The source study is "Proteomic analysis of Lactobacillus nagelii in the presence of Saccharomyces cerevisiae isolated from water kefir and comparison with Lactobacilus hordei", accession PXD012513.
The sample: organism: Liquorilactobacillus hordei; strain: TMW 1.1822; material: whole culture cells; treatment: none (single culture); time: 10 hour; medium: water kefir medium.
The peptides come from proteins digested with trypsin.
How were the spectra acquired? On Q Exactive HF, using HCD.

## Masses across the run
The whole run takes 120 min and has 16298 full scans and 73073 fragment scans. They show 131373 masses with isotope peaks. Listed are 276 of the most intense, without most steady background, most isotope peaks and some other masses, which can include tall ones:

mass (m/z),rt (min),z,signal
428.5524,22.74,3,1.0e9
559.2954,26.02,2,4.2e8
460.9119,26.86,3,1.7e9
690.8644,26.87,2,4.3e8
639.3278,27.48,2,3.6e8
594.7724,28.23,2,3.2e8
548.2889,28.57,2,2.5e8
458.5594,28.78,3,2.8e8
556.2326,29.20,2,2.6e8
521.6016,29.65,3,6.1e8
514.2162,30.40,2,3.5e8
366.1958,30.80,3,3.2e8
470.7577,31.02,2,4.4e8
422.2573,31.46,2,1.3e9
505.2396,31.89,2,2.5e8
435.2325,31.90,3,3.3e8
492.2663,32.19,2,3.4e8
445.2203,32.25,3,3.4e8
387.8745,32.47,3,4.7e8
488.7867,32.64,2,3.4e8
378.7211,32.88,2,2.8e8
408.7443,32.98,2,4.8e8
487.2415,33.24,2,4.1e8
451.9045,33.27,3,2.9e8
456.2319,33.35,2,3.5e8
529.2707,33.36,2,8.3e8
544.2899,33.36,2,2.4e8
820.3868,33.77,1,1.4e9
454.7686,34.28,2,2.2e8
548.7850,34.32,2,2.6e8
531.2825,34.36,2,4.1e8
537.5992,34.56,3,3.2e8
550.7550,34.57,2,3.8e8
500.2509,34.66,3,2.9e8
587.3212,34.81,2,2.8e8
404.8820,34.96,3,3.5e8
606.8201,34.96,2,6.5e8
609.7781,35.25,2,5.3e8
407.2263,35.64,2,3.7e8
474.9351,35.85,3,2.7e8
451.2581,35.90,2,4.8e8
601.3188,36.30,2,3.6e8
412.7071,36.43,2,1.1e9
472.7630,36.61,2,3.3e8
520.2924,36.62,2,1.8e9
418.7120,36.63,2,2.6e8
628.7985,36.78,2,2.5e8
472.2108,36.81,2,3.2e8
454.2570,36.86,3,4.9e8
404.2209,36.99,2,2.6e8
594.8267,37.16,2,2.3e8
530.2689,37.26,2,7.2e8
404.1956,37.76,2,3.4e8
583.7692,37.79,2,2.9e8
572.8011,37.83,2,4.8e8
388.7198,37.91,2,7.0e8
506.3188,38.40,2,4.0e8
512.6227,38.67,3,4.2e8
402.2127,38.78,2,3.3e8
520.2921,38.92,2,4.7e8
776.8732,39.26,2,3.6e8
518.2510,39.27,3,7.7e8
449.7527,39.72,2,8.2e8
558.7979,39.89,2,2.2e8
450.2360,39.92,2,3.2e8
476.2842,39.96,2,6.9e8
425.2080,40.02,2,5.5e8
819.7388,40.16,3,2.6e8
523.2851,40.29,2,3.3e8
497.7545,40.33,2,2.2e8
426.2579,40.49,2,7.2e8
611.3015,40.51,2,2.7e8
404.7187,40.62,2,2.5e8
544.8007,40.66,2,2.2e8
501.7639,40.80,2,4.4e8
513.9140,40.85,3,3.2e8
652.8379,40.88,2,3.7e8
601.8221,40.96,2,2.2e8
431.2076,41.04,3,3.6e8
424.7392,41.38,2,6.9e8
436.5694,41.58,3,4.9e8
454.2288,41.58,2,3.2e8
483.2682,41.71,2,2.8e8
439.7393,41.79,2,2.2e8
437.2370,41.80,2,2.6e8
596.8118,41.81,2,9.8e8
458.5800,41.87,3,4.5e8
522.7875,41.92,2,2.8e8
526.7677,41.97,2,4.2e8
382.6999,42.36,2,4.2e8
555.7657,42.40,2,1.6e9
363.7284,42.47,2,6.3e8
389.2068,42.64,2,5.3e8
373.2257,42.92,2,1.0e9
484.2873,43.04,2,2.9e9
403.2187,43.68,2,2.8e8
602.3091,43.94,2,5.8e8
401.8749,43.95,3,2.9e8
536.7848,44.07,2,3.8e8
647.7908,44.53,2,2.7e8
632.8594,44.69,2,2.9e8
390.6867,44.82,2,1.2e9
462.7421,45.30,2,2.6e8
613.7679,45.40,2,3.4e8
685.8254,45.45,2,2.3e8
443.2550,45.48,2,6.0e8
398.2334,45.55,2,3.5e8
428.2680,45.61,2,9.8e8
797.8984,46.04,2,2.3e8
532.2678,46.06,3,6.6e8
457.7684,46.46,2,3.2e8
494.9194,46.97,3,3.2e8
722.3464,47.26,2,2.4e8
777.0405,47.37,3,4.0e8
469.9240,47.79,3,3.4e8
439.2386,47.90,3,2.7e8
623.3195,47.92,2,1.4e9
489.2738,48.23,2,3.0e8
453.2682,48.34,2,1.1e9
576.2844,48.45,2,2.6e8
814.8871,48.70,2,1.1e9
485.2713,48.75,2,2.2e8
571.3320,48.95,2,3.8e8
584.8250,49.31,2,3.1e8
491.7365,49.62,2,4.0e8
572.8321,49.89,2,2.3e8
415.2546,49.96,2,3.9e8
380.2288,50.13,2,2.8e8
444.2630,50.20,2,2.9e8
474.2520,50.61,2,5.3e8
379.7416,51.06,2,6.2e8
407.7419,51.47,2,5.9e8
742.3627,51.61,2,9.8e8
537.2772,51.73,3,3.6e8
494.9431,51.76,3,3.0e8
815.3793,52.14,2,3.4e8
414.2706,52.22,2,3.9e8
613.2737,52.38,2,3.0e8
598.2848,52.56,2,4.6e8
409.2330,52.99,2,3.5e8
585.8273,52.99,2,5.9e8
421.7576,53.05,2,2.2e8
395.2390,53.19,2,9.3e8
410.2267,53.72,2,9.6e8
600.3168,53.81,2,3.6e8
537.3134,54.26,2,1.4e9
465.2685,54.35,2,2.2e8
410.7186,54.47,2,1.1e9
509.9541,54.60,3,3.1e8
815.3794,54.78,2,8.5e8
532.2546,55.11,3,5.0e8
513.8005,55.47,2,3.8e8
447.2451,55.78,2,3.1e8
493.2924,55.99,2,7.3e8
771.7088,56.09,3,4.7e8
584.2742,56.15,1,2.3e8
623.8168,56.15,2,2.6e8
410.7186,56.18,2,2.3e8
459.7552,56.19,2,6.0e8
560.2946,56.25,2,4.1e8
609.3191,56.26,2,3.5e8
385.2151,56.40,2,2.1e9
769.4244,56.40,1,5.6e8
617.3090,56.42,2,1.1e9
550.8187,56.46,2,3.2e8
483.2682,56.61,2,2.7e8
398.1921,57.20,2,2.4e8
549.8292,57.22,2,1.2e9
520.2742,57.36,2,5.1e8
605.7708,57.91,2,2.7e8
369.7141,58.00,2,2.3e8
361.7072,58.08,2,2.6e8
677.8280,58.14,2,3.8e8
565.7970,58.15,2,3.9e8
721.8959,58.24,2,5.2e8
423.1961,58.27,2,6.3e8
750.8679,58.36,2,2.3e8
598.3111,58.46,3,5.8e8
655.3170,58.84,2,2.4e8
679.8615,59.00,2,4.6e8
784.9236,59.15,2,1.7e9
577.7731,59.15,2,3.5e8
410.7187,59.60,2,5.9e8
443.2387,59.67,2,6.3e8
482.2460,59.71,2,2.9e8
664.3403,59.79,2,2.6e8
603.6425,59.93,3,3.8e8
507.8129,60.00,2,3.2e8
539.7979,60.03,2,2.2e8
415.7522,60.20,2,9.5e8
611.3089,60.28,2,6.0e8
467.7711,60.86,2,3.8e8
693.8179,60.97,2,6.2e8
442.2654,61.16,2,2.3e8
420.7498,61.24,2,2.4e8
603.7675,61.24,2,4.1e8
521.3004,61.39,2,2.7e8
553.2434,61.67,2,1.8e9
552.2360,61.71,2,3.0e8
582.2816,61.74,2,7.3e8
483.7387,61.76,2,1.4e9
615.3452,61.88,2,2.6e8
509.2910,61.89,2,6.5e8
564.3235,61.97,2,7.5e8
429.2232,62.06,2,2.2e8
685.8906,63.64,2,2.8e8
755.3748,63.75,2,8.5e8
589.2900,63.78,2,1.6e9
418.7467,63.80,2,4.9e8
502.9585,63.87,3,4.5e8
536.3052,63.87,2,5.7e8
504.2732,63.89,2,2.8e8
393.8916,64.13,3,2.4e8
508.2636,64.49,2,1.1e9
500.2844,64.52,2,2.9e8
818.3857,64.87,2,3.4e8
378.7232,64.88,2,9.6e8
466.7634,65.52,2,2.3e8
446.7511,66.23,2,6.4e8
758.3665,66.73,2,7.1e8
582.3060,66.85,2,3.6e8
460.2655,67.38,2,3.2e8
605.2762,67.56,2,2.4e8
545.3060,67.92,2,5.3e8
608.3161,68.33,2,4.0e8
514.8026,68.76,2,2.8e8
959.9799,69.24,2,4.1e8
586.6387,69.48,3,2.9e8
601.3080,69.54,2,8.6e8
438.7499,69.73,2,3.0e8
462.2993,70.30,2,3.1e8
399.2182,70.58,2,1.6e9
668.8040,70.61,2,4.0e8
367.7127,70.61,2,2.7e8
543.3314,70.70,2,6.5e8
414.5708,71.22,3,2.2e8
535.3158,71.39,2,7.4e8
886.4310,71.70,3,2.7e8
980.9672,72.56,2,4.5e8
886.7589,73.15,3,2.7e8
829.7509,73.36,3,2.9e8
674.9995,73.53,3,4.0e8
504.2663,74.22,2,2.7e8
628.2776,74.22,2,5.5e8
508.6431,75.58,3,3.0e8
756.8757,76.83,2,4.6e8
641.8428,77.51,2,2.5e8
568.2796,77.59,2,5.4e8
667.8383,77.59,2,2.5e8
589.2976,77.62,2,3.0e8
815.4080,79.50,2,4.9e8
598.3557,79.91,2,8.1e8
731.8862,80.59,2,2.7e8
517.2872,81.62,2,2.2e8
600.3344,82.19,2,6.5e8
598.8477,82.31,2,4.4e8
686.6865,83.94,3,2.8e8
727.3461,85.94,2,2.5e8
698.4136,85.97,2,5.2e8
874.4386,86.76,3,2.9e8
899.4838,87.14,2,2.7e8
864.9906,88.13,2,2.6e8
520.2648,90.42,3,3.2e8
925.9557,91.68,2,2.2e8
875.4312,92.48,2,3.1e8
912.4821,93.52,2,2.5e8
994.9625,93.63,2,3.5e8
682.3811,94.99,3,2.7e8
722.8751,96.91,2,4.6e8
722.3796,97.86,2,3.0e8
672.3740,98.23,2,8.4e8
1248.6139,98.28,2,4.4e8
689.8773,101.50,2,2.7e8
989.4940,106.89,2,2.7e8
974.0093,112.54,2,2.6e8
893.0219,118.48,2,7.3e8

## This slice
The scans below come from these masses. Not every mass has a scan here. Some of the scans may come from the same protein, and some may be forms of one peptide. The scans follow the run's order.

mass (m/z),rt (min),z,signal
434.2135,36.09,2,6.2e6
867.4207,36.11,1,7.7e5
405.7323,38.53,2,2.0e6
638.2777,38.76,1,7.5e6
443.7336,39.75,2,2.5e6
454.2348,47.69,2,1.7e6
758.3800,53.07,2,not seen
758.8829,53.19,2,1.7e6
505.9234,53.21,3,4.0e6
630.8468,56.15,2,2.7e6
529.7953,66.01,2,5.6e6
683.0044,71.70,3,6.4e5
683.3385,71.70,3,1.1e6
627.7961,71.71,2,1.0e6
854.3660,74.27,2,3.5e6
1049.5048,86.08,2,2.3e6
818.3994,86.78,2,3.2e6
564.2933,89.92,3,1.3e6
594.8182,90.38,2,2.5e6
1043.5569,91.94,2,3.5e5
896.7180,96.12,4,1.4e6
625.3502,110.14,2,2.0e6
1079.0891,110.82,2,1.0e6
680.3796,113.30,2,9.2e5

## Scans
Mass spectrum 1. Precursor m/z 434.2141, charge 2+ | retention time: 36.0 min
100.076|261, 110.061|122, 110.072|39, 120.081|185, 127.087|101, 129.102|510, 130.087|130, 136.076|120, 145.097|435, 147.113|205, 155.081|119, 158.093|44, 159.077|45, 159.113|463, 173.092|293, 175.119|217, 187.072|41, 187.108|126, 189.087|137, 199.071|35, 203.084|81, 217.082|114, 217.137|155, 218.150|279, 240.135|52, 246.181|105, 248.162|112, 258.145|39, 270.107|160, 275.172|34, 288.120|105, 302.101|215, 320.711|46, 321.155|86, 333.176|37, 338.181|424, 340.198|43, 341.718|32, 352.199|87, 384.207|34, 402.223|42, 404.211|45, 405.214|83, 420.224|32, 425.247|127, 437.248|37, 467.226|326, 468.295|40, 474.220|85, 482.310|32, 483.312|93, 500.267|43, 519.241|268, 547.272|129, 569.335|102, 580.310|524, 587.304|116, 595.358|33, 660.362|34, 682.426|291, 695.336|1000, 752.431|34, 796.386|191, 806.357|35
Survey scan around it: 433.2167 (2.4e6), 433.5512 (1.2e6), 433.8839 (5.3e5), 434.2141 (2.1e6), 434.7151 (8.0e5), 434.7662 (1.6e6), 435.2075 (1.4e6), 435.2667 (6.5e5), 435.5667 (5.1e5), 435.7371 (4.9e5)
Peak labels:
136.076	Y immonium
145.097	a(2)
155.081	b(2)-H2O
158.093	y(1)-NH3
173.092	b(2)
175.119	y(1)
189.087	int TD-CO
199.071	int TD-H2O
217.082	int TD
270.107	b(3)-H2O
288.120	b(3)
321.155	y(2)-NH3
338.181	y(2)
467.226	y(3)
580.310	y(4)
695.336	y(5)
796.386	y(6)
Putative IDs:
- ATDLEYR (0.99)
From: DNA mismatch repair protein MutS (mutS, A0A3Q8CSI7, Liquorilactobacillus hordei)

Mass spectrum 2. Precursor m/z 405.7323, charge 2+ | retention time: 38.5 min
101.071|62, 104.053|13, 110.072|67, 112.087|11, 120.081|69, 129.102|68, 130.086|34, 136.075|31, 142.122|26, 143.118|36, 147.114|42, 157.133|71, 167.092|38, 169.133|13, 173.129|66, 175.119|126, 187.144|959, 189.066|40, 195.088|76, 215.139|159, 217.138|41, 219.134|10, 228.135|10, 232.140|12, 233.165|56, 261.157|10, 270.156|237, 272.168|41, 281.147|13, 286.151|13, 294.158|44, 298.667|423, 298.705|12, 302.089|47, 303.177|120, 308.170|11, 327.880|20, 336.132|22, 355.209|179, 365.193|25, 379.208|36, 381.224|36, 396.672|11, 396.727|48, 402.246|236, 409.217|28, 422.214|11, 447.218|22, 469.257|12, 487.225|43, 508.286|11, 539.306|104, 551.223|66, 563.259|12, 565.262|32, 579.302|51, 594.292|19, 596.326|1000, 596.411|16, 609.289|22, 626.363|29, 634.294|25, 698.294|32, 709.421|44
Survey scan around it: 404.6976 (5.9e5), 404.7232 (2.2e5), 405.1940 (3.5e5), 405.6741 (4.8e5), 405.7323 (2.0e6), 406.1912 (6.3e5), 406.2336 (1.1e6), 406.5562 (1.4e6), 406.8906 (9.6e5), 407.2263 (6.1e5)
Peak labels:
101.071	Q immonium
110.072	H immonium
112.087	R-NH3 immonium
173.129	a(2)
175.119	y(1)
286.151	y(2)-NH3
303.177	y(2)
396.727	prec-H2O(2+)
508.286	b(5)
Putative IDs:
- SLGHLQR (0.75)
From: DNA mismatch repair protein MutS (mutS, A0A3Q8CSI7, Liquorilactobacillus hordei), if the peptide is right

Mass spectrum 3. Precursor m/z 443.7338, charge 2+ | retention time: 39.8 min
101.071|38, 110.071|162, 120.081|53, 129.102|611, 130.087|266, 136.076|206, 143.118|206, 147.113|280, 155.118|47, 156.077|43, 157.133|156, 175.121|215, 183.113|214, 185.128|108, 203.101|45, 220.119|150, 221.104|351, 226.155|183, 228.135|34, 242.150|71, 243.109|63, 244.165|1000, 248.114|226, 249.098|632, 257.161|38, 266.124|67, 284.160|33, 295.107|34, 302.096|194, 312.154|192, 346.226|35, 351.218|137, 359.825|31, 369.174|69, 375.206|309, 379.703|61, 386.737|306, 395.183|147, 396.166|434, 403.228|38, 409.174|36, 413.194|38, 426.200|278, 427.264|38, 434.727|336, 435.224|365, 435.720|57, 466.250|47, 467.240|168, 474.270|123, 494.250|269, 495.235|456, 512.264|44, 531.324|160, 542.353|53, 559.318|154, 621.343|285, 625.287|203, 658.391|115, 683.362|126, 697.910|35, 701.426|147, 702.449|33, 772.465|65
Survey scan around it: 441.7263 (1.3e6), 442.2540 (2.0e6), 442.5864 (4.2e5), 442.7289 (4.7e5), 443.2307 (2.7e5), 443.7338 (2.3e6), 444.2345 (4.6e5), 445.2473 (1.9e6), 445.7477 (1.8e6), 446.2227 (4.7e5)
Peak labels:
101.071	a(1)
110.071	H immonium
120.081	F immonium
129.102	y(1)-H2O
130.087	y(1)-NH3
147.113	y(1)
226.155	y(2)-H2O
244.165	y(2)
248.114	b(2)-H2O
249.098	b(2)-NH3
266.124	b(2)
375.206	y(3)
379.703	y(6)(2+)
395.183	b(3)-H2O
396.166	b(3)-NH3
413.194	b(3)
434.727	prec-H2O(2+)
435.224	prec-NH3(2+)
474.270	y(4)
494.250	b(4)-H2O
495.235	b(4)-NH3
512.264	b(4)
621.343	y(5)
625.287	b(5)-H2O
Putative IDs:
- QHFVMPK (0.99)
From: DNA mismatch repair protein MutS (mutS, A0A3Q8CSI7, Liquorilactobacillus hordei)
Further peaks fit a co-eluting peptide: IAGLKVER (2+, m/z 443.28): y(1) 175.121, b(2) 185.128, b(3) 242.150, y(3) 403.228, y(4) 531.324, y(6) 701.426, y(7) 772.465

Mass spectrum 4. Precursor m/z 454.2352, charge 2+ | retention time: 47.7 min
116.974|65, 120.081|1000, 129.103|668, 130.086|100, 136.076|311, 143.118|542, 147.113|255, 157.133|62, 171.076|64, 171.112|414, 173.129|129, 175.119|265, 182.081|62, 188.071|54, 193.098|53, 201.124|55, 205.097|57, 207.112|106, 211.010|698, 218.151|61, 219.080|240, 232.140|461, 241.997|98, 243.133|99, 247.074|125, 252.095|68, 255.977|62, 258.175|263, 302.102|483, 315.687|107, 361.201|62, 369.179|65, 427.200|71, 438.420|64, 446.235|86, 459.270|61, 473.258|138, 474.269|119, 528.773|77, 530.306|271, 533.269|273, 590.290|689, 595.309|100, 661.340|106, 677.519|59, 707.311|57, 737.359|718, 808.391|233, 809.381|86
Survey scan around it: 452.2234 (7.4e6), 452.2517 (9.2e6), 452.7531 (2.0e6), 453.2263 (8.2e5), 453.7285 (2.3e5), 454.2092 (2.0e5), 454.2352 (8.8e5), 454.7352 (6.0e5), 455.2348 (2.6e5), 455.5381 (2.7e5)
Peak labels:
120.081	F immonium
143.118	a(2)
171.112	b(2)
175.119	y(1)
205.097	int FG
232.140	y(2)
369.179	y(7)(2+)
446.235	y(4)
533.269	y(5)
590.290	y(6)
737.359	y(7)
808.391	y(8)
Putative IDs:
- VAFGSVN[Deamidated]GR (0.99)
From: DNA mismatch repair protein MutS (mutS, A0A3Q8CSI7, Liquorilactobacillus hordei)

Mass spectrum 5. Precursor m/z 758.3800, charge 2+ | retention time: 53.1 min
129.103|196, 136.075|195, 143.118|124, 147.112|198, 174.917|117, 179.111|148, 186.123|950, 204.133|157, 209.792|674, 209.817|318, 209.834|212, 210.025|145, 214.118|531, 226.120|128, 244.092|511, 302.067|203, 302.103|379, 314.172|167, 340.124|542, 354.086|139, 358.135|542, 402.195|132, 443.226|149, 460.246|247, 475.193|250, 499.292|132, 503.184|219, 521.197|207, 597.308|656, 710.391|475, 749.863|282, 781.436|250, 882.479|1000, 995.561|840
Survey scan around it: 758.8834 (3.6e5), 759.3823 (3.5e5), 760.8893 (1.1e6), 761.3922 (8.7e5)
Peak labels:
129.103	y(1)-H2O
136.075	Y immonium
147.112	y(1)
186.123	y(2)-H2O
204.133	y(2)
244.092	b(2)
340.124	b(3)-H2O
358.135	b(3)
443.226	y(4)-NH3
460.246	y(4)
503.184	b(4)-H2O
521.197	b(4)
597.308	y(5)
710.391	y(6)
749.863	prec-NH3(2+)
781.436	y(7)
882.479	y(8)
995.561	y(9)
Putative IDs:
- ENNYLTALHQQGK (0.99)
From: DNA mismatch repair protein MutS (mutS, A0A3Q8CSI7, Liquorilactobacillus hordei)

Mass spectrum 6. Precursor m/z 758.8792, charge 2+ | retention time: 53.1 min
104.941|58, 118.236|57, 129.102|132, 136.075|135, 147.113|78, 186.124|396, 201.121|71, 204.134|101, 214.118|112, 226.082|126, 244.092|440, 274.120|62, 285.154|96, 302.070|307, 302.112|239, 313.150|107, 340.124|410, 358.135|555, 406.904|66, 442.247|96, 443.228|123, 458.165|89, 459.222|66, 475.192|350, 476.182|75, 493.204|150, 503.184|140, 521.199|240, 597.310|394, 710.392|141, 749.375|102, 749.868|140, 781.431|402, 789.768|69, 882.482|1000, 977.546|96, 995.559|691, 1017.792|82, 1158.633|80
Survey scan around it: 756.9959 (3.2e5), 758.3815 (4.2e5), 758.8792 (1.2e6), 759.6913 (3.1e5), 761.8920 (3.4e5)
Peak labels:
129.102	y(1)-H2O
136.075	Y immonium
147.113	y(1)
186.124	y(2)-H2O
204.134	y(2)
226.082	b(2)-H2O
244.092	b(2)
340.124	b(3)-H2O
358.135	b(3)
443.228	y(4)-NH3
493.204	a(4)
503.184	b(4)-H2O
521.199	b(4)
597.310	y(5)
710.392	y(6)
749.375	prec-H2O(2+)
749.868	prec-NH3(2+)
781.431	y(7)
882.482	y(8)
977.546	y(9)-H2O
995.559	y(9)
1158.633	y(10)
Putative IDs:
- ENNYLTALHQQGK as its M+1 isotope (0.99)
From: DNA mismatch repair protein MutS (mutS, A0A3Q8CSI7, Liquorilactobacillus hordei)

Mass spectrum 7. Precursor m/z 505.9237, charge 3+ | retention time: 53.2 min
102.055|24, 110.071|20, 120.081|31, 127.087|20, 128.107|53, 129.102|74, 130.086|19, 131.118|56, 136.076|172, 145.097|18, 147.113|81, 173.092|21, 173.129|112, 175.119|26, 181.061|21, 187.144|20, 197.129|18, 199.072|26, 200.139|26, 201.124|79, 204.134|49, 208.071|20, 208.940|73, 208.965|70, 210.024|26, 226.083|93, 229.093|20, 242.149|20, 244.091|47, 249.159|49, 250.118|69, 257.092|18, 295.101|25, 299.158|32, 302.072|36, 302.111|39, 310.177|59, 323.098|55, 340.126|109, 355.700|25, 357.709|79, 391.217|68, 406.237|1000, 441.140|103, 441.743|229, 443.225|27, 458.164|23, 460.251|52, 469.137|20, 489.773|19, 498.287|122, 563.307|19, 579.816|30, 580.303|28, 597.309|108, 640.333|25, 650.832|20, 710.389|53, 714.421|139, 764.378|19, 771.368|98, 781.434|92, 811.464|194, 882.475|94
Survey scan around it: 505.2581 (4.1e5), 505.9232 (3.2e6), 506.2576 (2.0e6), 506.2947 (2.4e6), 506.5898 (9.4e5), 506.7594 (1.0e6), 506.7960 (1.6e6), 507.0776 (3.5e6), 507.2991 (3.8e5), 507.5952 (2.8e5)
The same neutral mass as scan 5, at another charge and at about the same time. Shared peaks include scan 5's b(2), y(1), y(2), y(4), y(5), y(6), y(7) and y(8).
Peak labels:
102.055	a(1)
110.071	H immonium
129.102	y(1)-H2O
130.086	y(1)-NH3
136.076	Y immonium
147.113	y(1)
204.134	y(2)
226.083	b(2)-H2O
244.091	b(2)
299.158	y(5)(2+)
340.126	b(3)-H2O
355.700	y(6)(2+)
391.217	y(7)(2+)
441.743	y(8)(2+)
443.225	y(4)-NH3
460.251	y(4)
489.773	y(9)-NH3(2+)
498.287	y(9)(2+)
579.816	y(10)(2+)
597.309	y(5)
710.389	y(6)
781.434	y(7)
882.475	y(8)
Putative IDs:
- ENNYLTALHQQGK (0.99)
From: DNA mismatch repair protein MutS (mutS, A0A3Q8CSI7, Liquorilactobacillus hordei)

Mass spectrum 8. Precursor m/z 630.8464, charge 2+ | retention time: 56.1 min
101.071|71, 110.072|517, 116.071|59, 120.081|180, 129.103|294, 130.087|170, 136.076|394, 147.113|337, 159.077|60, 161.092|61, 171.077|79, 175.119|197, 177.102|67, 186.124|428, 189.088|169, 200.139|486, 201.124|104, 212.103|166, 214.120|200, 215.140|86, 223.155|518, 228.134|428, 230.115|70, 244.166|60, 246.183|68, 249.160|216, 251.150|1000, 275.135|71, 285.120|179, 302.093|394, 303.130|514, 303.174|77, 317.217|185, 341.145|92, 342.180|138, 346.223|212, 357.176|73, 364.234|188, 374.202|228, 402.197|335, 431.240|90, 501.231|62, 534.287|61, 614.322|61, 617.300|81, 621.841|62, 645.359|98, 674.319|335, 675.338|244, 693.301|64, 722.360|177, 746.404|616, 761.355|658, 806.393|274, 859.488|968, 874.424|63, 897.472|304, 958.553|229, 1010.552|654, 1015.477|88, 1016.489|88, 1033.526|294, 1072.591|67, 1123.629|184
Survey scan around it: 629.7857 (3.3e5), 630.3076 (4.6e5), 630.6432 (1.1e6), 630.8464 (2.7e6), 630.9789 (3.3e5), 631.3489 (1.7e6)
Peak labels:
101.071	Q immonium
110.072	H immonium
129.103	y(1)-H2O
130.087	y(1)-NH3
136.076	Y immonium
147.113	y(1)
223.155	a(2)
251.150	b(2)
346.223	b(3)-H2O
364.234	b(3)
534.287	y(5)
621.841	prec-H2O(2+)
897.472	y(8)
1010.552	y(9)
1123.629	y(10)
Putative IDs:
- HLISYLSATQK (0.90)
From: DNA mismatch repair protein MutS (mutS, A0A3Q8CSI7, Liquorilactobacillus hordei)

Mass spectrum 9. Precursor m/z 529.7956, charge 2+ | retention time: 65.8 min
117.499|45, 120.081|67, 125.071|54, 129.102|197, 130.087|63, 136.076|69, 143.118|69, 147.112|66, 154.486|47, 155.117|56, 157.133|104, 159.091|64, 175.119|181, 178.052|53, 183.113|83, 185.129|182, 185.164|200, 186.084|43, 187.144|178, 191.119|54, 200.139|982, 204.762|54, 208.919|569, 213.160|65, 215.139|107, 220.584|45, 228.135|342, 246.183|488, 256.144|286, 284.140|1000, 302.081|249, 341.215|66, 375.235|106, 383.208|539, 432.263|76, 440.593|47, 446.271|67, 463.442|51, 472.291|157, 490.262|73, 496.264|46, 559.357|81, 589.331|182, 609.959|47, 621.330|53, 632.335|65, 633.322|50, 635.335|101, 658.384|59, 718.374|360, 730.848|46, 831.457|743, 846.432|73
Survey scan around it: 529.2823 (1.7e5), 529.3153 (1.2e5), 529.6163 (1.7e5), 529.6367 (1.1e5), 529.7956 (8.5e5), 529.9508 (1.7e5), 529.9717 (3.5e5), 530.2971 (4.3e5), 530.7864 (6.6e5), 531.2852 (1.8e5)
Peak labels:
175.119	y(1)
200.139	a(2)
228.135	b(2)
341.215	b(3)
375.235	y(3)
490.262	y(4)
589.331	y(5)
718.374	y(6)
831.457	y(7)
Putative IDs:
- NILEVDTVR (0.99)
From: DNA mismatch repair protein MutS (mutS, A0A3Q8CSI7, Liquorilactobacillus hordei)

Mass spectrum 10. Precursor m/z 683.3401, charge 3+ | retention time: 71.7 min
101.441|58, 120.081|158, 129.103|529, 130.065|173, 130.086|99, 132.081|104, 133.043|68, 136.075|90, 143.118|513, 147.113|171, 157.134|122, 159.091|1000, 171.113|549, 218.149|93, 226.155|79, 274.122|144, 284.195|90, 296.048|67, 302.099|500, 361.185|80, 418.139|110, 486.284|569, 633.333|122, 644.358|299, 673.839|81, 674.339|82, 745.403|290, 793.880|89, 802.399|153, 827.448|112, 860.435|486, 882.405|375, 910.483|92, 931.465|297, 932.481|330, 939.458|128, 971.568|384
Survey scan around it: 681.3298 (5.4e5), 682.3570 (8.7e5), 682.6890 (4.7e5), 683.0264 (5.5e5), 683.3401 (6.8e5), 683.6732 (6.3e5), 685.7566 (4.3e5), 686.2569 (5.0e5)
Peak labels:
129.103	y(1)-H2O
130.086	y(1)-NH3
133.043	C(cam) immonium
143.118	a(2)
147.113	y(1)
171.113	b(2)
284.195	b(3)
418.139	int C[Carbamidomethyl]EQ
486.284	y(9)(2+)
633.333	y(6)
673.839	y(12)(2+)
674.339	y(12)(2+) iso1
793.880	y(14)-NH3(2+)
802.399	y(14)(2+)
882.405	y(15)(2+)
971.568	y(9)
Putative IDs:
- VAIC[Carbamidomethyl]EQMEDPKLAQGMVK as its M+1 isotope (0.90)
From: DNA mismatch repair protein MutS (mutS, A0A3Q8CSI7, Liquorilactobacillus hordei)

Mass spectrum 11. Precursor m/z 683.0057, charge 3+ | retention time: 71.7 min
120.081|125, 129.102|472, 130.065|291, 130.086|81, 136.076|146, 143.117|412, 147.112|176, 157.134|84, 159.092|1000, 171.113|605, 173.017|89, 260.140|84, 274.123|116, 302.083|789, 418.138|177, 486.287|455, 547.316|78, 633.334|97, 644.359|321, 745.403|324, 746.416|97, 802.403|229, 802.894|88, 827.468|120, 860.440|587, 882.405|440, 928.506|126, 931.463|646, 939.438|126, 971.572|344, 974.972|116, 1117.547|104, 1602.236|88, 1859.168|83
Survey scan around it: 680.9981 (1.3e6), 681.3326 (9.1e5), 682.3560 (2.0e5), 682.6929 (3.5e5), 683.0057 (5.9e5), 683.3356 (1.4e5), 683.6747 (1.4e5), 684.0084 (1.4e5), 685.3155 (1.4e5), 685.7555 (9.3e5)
Peak labels:
129.102	y(1)-H2O
130.086	y(1)-NH3
143.117	a(2)
147.112	y(1)
171.113	b(2)
418.138	int C[Carbamidomethyl]EQ
486.287	y(9)(2+)
633.334	y(6)
746.416	y(7)
802.403	y(14)(2+)
882.405	y(15)(2+)
971.572	y(9)
Putative IDs:
- VAIC[Carbamidomethyl]EQMEDPKLAQGMVK (0.90)
From: DNA mismatch repair protein MutS (mutS, A0A3Q8CSI7, Liquorilactobacillus hordei)
Further peaks fit a co-eluting peptide: TDKLVAAGATWADTPTEVAK (3+, m/z 682.36): y(6) 644.359, y(7) 745.403, b(10) 928.506, y(10) 1117.547

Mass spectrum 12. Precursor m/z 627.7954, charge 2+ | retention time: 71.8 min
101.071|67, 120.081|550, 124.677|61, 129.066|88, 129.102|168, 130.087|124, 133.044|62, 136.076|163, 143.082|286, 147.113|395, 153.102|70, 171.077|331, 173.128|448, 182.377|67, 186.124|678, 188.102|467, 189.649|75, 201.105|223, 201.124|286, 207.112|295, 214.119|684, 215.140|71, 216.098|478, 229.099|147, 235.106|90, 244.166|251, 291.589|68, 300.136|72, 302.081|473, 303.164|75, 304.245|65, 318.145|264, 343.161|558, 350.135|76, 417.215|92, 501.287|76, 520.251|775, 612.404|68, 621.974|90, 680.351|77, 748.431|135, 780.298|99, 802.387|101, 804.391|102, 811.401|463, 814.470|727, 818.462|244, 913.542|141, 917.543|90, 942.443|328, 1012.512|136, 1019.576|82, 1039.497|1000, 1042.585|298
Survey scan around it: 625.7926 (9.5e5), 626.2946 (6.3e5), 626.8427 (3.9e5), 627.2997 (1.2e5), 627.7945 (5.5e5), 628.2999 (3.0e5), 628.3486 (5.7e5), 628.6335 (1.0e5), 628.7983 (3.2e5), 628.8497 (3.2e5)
Peak labels:
101.071	Q immonium
129.102	y(1)-H2O
130.087	y(1)-NH3
136.076	Y immonium
147.113	y(1)
188.102	a(2)
216.098	b(2)
520.251	y(8)(2+)
811.401	y(6)
942.443	y(7)
1039.497	y(8)
Putative IDs:
- NTPMMEQYLK (0.99)
From: DNA mismatch repair protein MutS (mutS, A0A3Q8CSI7, Liquorilactobacillus hordei)

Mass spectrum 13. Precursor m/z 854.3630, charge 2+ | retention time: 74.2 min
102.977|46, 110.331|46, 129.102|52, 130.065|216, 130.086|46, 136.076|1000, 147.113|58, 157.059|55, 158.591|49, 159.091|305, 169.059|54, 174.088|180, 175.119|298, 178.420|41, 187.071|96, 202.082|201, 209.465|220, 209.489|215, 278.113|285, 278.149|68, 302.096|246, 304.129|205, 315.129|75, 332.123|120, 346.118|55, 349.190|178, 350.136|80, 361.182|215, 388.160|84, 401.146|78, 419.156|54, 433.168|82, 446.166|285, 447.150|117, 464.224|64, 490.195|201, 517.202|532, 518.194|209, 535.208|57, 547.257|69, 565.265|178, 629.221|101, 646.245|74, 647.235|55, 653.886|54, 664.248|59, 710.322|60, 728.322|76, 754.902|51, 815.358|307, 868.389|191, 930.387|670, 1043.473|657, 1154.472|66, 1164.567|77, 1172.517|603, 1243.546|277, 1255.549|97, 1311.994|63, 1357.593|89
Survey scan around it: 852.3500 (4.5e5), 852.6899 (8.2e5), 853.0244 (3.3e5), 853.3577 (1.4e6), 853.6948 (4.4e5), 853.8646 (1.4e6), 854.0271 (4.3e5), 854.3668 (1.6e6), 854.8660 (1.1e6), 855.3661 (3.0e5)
Peak labels:
129.102	y(1)-H2O
130.086	y(1)-NH3
136.076	Y immonium
147.113	y(1)
169.059	b(2)-H2O
187.071	b(2)
278.113	int YN
278.149	y(2)
315.129	int NAE
332.123	b(3)-H2O
349.190	y(3)
350.136	b(3)
419.156	int TDAM
446.166	b(4)-H2O
447.150	b(4)-NH3
464.224	y(4)
517.202	b(5)-H2O
518.194	b(5)-NH3
535.208	b(5)
547.257	y(5)-H2O
565.265	y(5)
646.245	b(6)-H2O
647.235	b(6)-NH3
664.248	b(6)
710.322	y(6)-H2O
728.322	y(6)
815.358	y(7)
930.387	y(8)
1043.473	y(9)
1172.517	y(10)
1243.546	y(11)
1357.593	y(12)
Putative IDs:
- EGYNAELDSYTDAMK as its M+1 isotope (0.99)
From: DNA mismatch repair protein MutS (mutS, A0A3Q8CSI7, Liquorilactobacillus hordei)

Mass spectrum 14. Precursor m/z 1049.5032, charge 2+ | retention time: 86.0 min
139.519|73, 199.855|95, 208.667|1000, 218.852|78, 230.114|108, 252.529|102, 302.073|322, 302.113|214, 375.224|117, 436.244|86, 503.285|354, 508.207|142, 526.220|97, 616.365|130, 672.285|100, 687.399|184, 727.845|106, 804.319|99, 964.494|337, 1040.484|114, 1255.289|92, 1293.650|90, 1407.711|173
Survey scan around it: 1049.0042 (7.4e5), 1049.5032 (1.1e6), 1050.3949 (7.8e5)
Peak labels:
230.114	b(2)
375.224	y(3)
503.285	y(4)
616.365	y(5)
672.285	b(6)-H2O
687.399	y(6)
964.494	y(8)
1040.484	prec-NH3(2+)
1293.650	y(11)
1407.711	y(12)
Putative IDs:
- QTETTENSELNYAIQDLK as its M+1 isotope (0.90)
From: DNA mismatch repair protein MutS (mutS, A0A3Q8CSI7, Liquorilactobacillus hordei)

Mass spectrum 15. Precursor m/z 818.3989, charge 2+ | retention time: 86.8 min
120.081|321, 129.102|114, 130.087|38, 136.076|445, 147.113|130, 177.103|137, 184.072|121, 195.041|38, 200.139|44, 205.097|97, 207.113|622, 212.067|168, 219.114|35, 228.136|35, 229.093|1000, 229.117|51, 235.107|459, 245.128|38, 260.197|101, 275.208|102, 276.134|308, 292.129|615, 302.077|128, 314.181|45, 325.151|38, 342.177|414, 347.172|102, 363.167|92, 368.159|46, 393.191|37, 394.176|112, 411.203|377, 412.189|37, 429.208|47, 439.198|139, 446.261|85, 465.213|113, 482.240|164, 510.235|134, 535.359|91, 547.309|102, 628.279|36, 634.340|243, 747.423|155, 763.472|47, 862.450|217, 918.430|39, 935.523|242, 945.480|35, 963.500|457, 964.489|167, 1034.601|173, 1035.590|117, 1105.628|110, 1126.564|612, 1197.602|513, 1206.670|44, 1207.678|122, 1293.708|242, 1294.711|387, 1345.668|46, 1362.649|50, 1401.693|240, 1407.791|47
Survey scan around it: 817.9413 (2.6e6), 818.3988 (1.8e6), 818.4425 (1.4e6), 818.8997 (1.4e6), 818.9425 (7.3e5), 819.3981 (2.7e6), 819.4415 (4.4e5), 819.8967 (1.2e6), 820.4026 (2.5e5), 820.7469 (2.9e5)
Peak labels:
120.081	F immonium
129.102	y(1)-H2O
130.087	y(1)-NH3
136.076	Y immonium
147.113	y(1)
177.103	int GF-CO
205.097	int GF
207.113	a(2)
219.114	int FA
229.117	int DL
235.107	b(2)
260.197	y(2)
276.134	int GFA
292.129	b(3)
368.159	int YGF
411.203	a(4)
439.198	b(4)
446.261	y(4)
482.240	a(5)
510.235	b(5)
547.309	y(5)
634.340	y(6)
747.423	y(7)
862.450	y(8)
963.500	y(9)
1126.564	y(10)
1197.602	y(11)
1401.693	y(13)
Putative IDs:
- AYGFAYTDLSTGELK (0.99)
From: DNA mismatch repair protein MutS (mutS, A0A3Q8CSI7, Liquorilactobacillus hordei)
Further peaks fit a co-eluting peptide: NNISTAVGDIDFLKK (2+, m/z 817.94): b(2) 229.093, y(2) 275.208, b(3) 342.177, b(4) 429.208, y(4) 535.359, y(6) 763.472, y(8) 935.523, y(10) 1105.628, y(11) 1206.670, y(12) 1293.708

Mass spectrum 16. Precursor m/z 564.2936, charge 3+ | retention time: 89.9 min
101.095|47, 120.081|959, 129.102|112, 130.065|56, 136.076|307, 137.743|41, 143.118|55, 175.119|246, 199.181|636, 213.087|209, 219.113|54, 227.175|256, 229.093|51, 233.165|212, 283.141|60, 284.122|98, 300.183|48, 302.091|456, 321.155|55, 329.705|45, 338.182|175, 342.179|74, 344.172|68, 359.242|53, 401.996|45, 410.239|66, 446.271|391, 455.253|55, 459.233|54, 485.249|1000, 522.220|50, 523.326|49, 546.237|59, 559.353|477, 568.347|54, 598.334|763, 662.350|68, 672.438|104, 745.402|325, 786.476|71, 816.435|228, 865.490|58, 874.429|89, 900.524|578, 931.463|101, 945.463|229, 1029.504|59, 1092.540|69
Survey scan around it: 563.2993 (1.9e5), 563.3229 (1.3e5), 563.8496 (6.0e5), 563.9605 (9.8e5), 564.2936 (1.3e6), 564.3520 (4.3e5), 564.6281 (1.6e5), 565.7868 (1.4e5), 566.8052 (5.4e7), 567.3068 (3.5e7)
Peak labels:
120.081	F immonium
136.076	Y immonium
175.119	y(1)
213.087	int PD
219.113	int AF
284.122	int PDA
321.155	y(2)-NH3
338.182	y(2)
485.249	y(3)
598.334	y(4)
662.350	b(5)
745.402	y(5)
816.435	y(6)
874.429	b(7)
931.463	y(7)
945.463	b(8)
1092.540	b(9)
Putative IDs:
- IKEQYPDAFLFYR as its M+1 isotope (0.99)
From: DNA mismatch repair protein MutS (mutS, A0A3Q8CSI7, Liquorilactobacillus hordei)

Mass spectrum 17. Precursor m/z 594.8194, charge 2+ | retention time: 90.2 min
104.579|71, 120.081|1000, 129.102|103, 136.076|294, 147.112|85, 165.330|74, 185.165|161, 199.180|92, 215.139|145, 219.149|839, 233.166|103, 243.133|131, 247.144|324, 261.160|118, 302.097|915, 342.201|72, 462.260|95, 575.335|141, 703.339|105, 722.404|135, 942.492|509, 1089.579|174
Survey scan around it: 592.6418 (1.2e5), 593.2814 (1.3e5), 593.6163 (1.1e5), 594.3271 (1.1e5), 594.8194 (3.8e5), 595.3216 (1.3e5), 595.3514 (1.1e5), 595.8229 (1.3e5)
Peak labels:
120.081	F immonium
129.102	y(1)-H2O
136.076	Y immonium
147.112	y(1)
215.139	int IE-CO
219.149	a(2)
233.166	int FI-CO
243.133	int IE
247.144	b(2)
261.160	int FI
342.201	int IEV
462.260	y(4)
575.335	y(5)
722.404	y(6)
942.492	y(8)
1089.579	y(9)
Putative IDs:
- VFGYFIEVSK (0.99)
From: DNA mismatch repair protein MutS (mutS, A0A3Q8CSI7, Liquorilactobacillus hordei)

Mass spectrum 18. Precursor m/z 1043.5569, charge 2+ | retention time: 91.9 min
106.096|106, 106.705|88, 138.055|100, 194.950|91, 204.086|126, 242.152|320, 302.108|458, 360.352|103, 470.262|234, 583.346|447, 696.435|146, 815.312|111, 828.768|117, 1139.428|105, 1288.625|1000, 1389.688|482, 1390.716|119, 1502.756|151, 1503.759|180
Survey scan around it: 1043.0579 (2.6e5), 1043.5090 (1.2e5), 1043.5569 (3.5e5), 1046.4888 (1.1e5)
Peak labels:
242.152	int IQ
470.262	b(4)
583.346	b(5)
696.435	b(6)
1288.625	y(13)
1389.688	y(14)
1502.756	y(15)
1503.759	y(15) iso1
Putative IDs:
- EVIQLITPGTAIDSSVNEAK as its M+1 isotope (0.60)
From: DNA mismatch repair protein MutS (mutS, A0A3Q8CSI7, Liquorilactobacillus hordei), if the peptide is right

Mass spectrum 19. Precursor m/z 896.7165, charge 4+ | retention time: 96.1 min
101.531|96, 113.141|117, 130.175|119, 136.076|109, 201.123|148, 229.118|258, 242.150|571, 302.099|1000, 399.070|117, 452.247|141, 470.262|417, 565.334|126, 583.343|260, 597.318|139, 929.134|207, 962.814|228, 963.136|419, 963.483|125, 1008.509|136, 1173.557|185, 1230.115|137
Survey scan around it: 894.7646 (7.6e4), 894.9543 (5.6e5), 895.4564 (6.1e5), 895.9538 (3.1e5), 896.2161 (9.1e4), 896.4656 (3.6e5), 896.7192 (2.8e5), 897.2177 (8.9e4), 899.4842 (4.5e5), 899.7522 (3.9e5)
Peak labels:
136.076	Y immonium
201.123	a(2)
229.118	b(2)
242.150	int IQ
452.247	b(4)-H2O
470.262	b(4)
565.334	b(5)-H2O
583.343	b(5)
597.318	y(5)
929.134	y(26)(3+)
962.814	y(27)(3+)
1173.557	y(21)(2+)
1230.115	y(22)(2+)
Putative IDs:
- EVIQLITPGTAIDSSVNEAKENNYLTALHQQGK as its M+2 isotope (0.90)
From: DNA mismatch repair protein MutS (mutS, A0A3Q8CSI7, Liquorilactobacillus hordei)

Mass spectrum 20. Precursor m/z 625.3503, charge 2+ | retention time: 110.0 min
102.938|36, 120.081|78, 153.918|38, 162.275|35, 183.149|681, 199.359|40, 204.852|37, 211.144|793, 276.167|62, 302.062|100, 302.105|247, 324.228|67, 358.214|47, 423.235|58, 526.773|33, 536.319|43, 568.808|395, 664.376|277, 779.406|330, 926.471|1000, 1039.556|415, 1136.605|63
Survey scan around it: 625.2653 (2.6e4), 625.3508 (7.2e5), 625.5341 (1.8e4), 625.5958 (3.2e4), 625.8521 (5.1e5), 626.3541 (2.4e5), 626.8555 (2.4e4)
Peak labels:
120.081	F immonium
183.149	a(2)
211.144	b(2)
276.167	y(2)
324.228	b(3)
358.214	int PIF
423.235	y(3)
536.319	y(4)
568.808	y(9)(2+)
664.376	y(5)
779.406	y(6)
926.471	y(7)
1039.556	y(8)
1136.605	y(9)
Putative IDs:
- LPIFDQIFTR (0.99)
From: DNA mismatch repair protein MutS (mutS, A0A3Q8CSI7, Liquorilactobacillus hordei)

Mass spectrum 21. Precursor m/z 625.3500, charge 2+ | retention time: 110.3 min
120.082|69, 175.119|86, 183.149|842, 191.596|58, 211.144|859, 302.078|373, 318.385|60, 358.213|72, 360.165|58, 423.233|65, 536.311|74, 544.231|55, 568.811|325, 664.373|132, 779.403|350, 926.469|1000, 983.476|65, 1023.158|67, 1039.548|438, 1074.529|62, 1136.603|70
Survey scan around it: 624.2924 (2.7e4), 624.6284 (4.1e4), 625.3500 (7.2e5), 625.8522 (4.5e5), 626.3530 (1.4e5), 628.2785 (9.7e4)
The same precursor as scan 20 and at about the same time. Shared peaks include that scan's y(3), y(4), y(5), y(6), y(7), y(8), y(9) and y(9)(2+).
Peak labels:
120.082	F immonium
175.119	y(1)
183.149	a(2)
211.144	b(2)
358.213	int PIF
423.233	y(3)
536.311	y(4)
568.811	y(9)(2+)
664.373	y(5)
779.403	y(6)
926.469	y(7)
1039.548	y(8)
1136.603	y(9)
Putative IDs:
- LPIFDQIFTR (0.99)
From: DNA mismatch repair protein MutS (mutS, A0A3Q8CSI7, Liquorilactobacillus hordei)

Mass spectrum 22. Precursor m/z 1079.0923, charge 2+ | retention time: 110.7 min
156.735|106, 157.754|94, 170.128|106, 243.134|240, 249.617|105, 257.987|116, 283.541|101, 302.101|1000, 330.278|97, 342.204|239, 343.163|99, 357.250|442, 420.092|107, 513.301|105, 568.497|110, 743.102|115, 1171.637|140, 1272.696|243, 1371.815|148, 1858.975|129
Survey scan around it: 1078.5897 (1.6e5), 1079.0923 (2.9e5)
Peak labels:
243.134	b(2)
342.204	b(3)
343.163	int VDQ
357.250	y(3)
1171.637	y(11)
1272.696	y(12)
Putative IDs:
- ELVVDQTVTTATLEDLAPLK as its M+1 isotope (0.90)
From: DNA mismatch repair protein MutS (mutS, A0A3Q8CSI7, Liquorilactobacillus hordei)

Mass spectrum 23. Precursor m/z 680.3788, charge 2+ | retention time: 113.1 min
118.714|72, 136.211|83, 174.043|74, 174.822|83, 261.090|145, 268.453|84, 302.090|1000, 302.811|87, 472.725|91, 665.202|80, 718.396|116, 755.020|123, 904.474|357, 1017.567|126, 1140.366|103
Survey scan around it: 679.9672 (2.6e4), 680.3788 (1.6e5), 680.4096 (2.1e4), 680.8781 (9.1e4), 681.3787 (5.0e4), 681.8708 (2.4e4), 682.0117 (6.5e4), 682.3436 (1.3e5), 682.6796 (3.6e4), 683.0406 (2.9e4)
Peak labels:
718.396	y(6)
904.474	y(7)
1017.567	y(8)
Putative IDs:
- AGTLLWLLDETK (0.90)
From: DNA mismatch repair protein MutS (mutS, A0A3Q8CSI7, Liquorilactobacillus hordei)

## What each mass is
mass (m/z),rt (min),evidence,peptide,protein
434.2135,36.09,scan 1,ATDLEYR,mutS
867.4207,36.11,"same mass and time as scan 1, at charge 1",ATDLEYR,mutS
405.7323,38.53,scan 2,SLGHLQR (uncertain),"mutS, if the peptide is right"
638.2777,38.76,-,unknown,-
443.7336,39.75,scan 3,QHFVMPK,mutS
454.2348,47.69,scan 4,VAFGSVN[Deamidated]GR,mutS
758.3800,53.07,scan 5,ENNYLTALHQQGK,mutS
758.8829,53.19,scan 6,ENNYLTALHQQGK as its M+1 isotope,mutS
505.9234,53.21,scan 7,ENNYLTALHQQGK,mutS
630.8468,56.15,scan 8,HLISYLSATQK,mutS
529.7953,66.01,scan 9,NILEVDTVR,mutS
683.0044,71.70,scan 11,VAIC[Carbamidomethyl]EQMEDPKLAQGMVK,mutS
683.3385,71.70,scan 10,VAIC[Carbamidomethyl]EQMEDPKLAQGMVK as its M+1 isotope,mutS
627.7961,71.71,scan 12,NTPMMEQYLK,mutS
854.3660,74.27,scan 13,EGYNAELDSYTDAMK as its M+1 isotope,mutS
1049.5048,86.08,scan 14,QTETTENSELNYAIQDLK as its M+1 isotope,mutS
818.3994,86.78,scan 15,AYGFAYTDLSTGELK,mutS
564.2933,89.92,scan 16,IKEQYPDAFLFYR as its M+1 isotope,mutS
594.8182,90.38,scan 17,VFGYFIEVSK,mutS
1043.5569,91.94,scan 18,EVIQLITPGTAIDSSVNEAK as its M+1 isotope (uncertain),"mutS, if the peptide is right"
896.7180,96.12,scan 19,EVIQLITPGTAIDSSVNEAKENNYLTALHQQGK as its M+2 isotope,mutS
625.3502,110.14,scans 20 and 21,LPIFDQIFTR,mutS
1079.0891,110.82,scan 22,ELVVDQTVTTATLEDLAPLK as its M+1 isotope,mutS
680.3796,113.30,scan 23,AGTLLWLLDETK,mutS

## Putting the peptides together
- Scans 1, 3, 4, 5, 6, 7, 8, 9, 10, 11, 12, 13, 14, 15, 16, 17, 19, 20, 21, 22 and 23: 17 peptides of DNA mismatch repair protein MutS (mutS, A0A3Q8CSI7, Liquorilactobacillus hordei). These scans cover residues 7-29, 87-104, 106-153, 174-193, 199-236, 276-287, 346-354, 418-432, 461-470, 512-518, 557-563 and 641-650 of its 874 residues. Scans 2 and 18 may belong here too.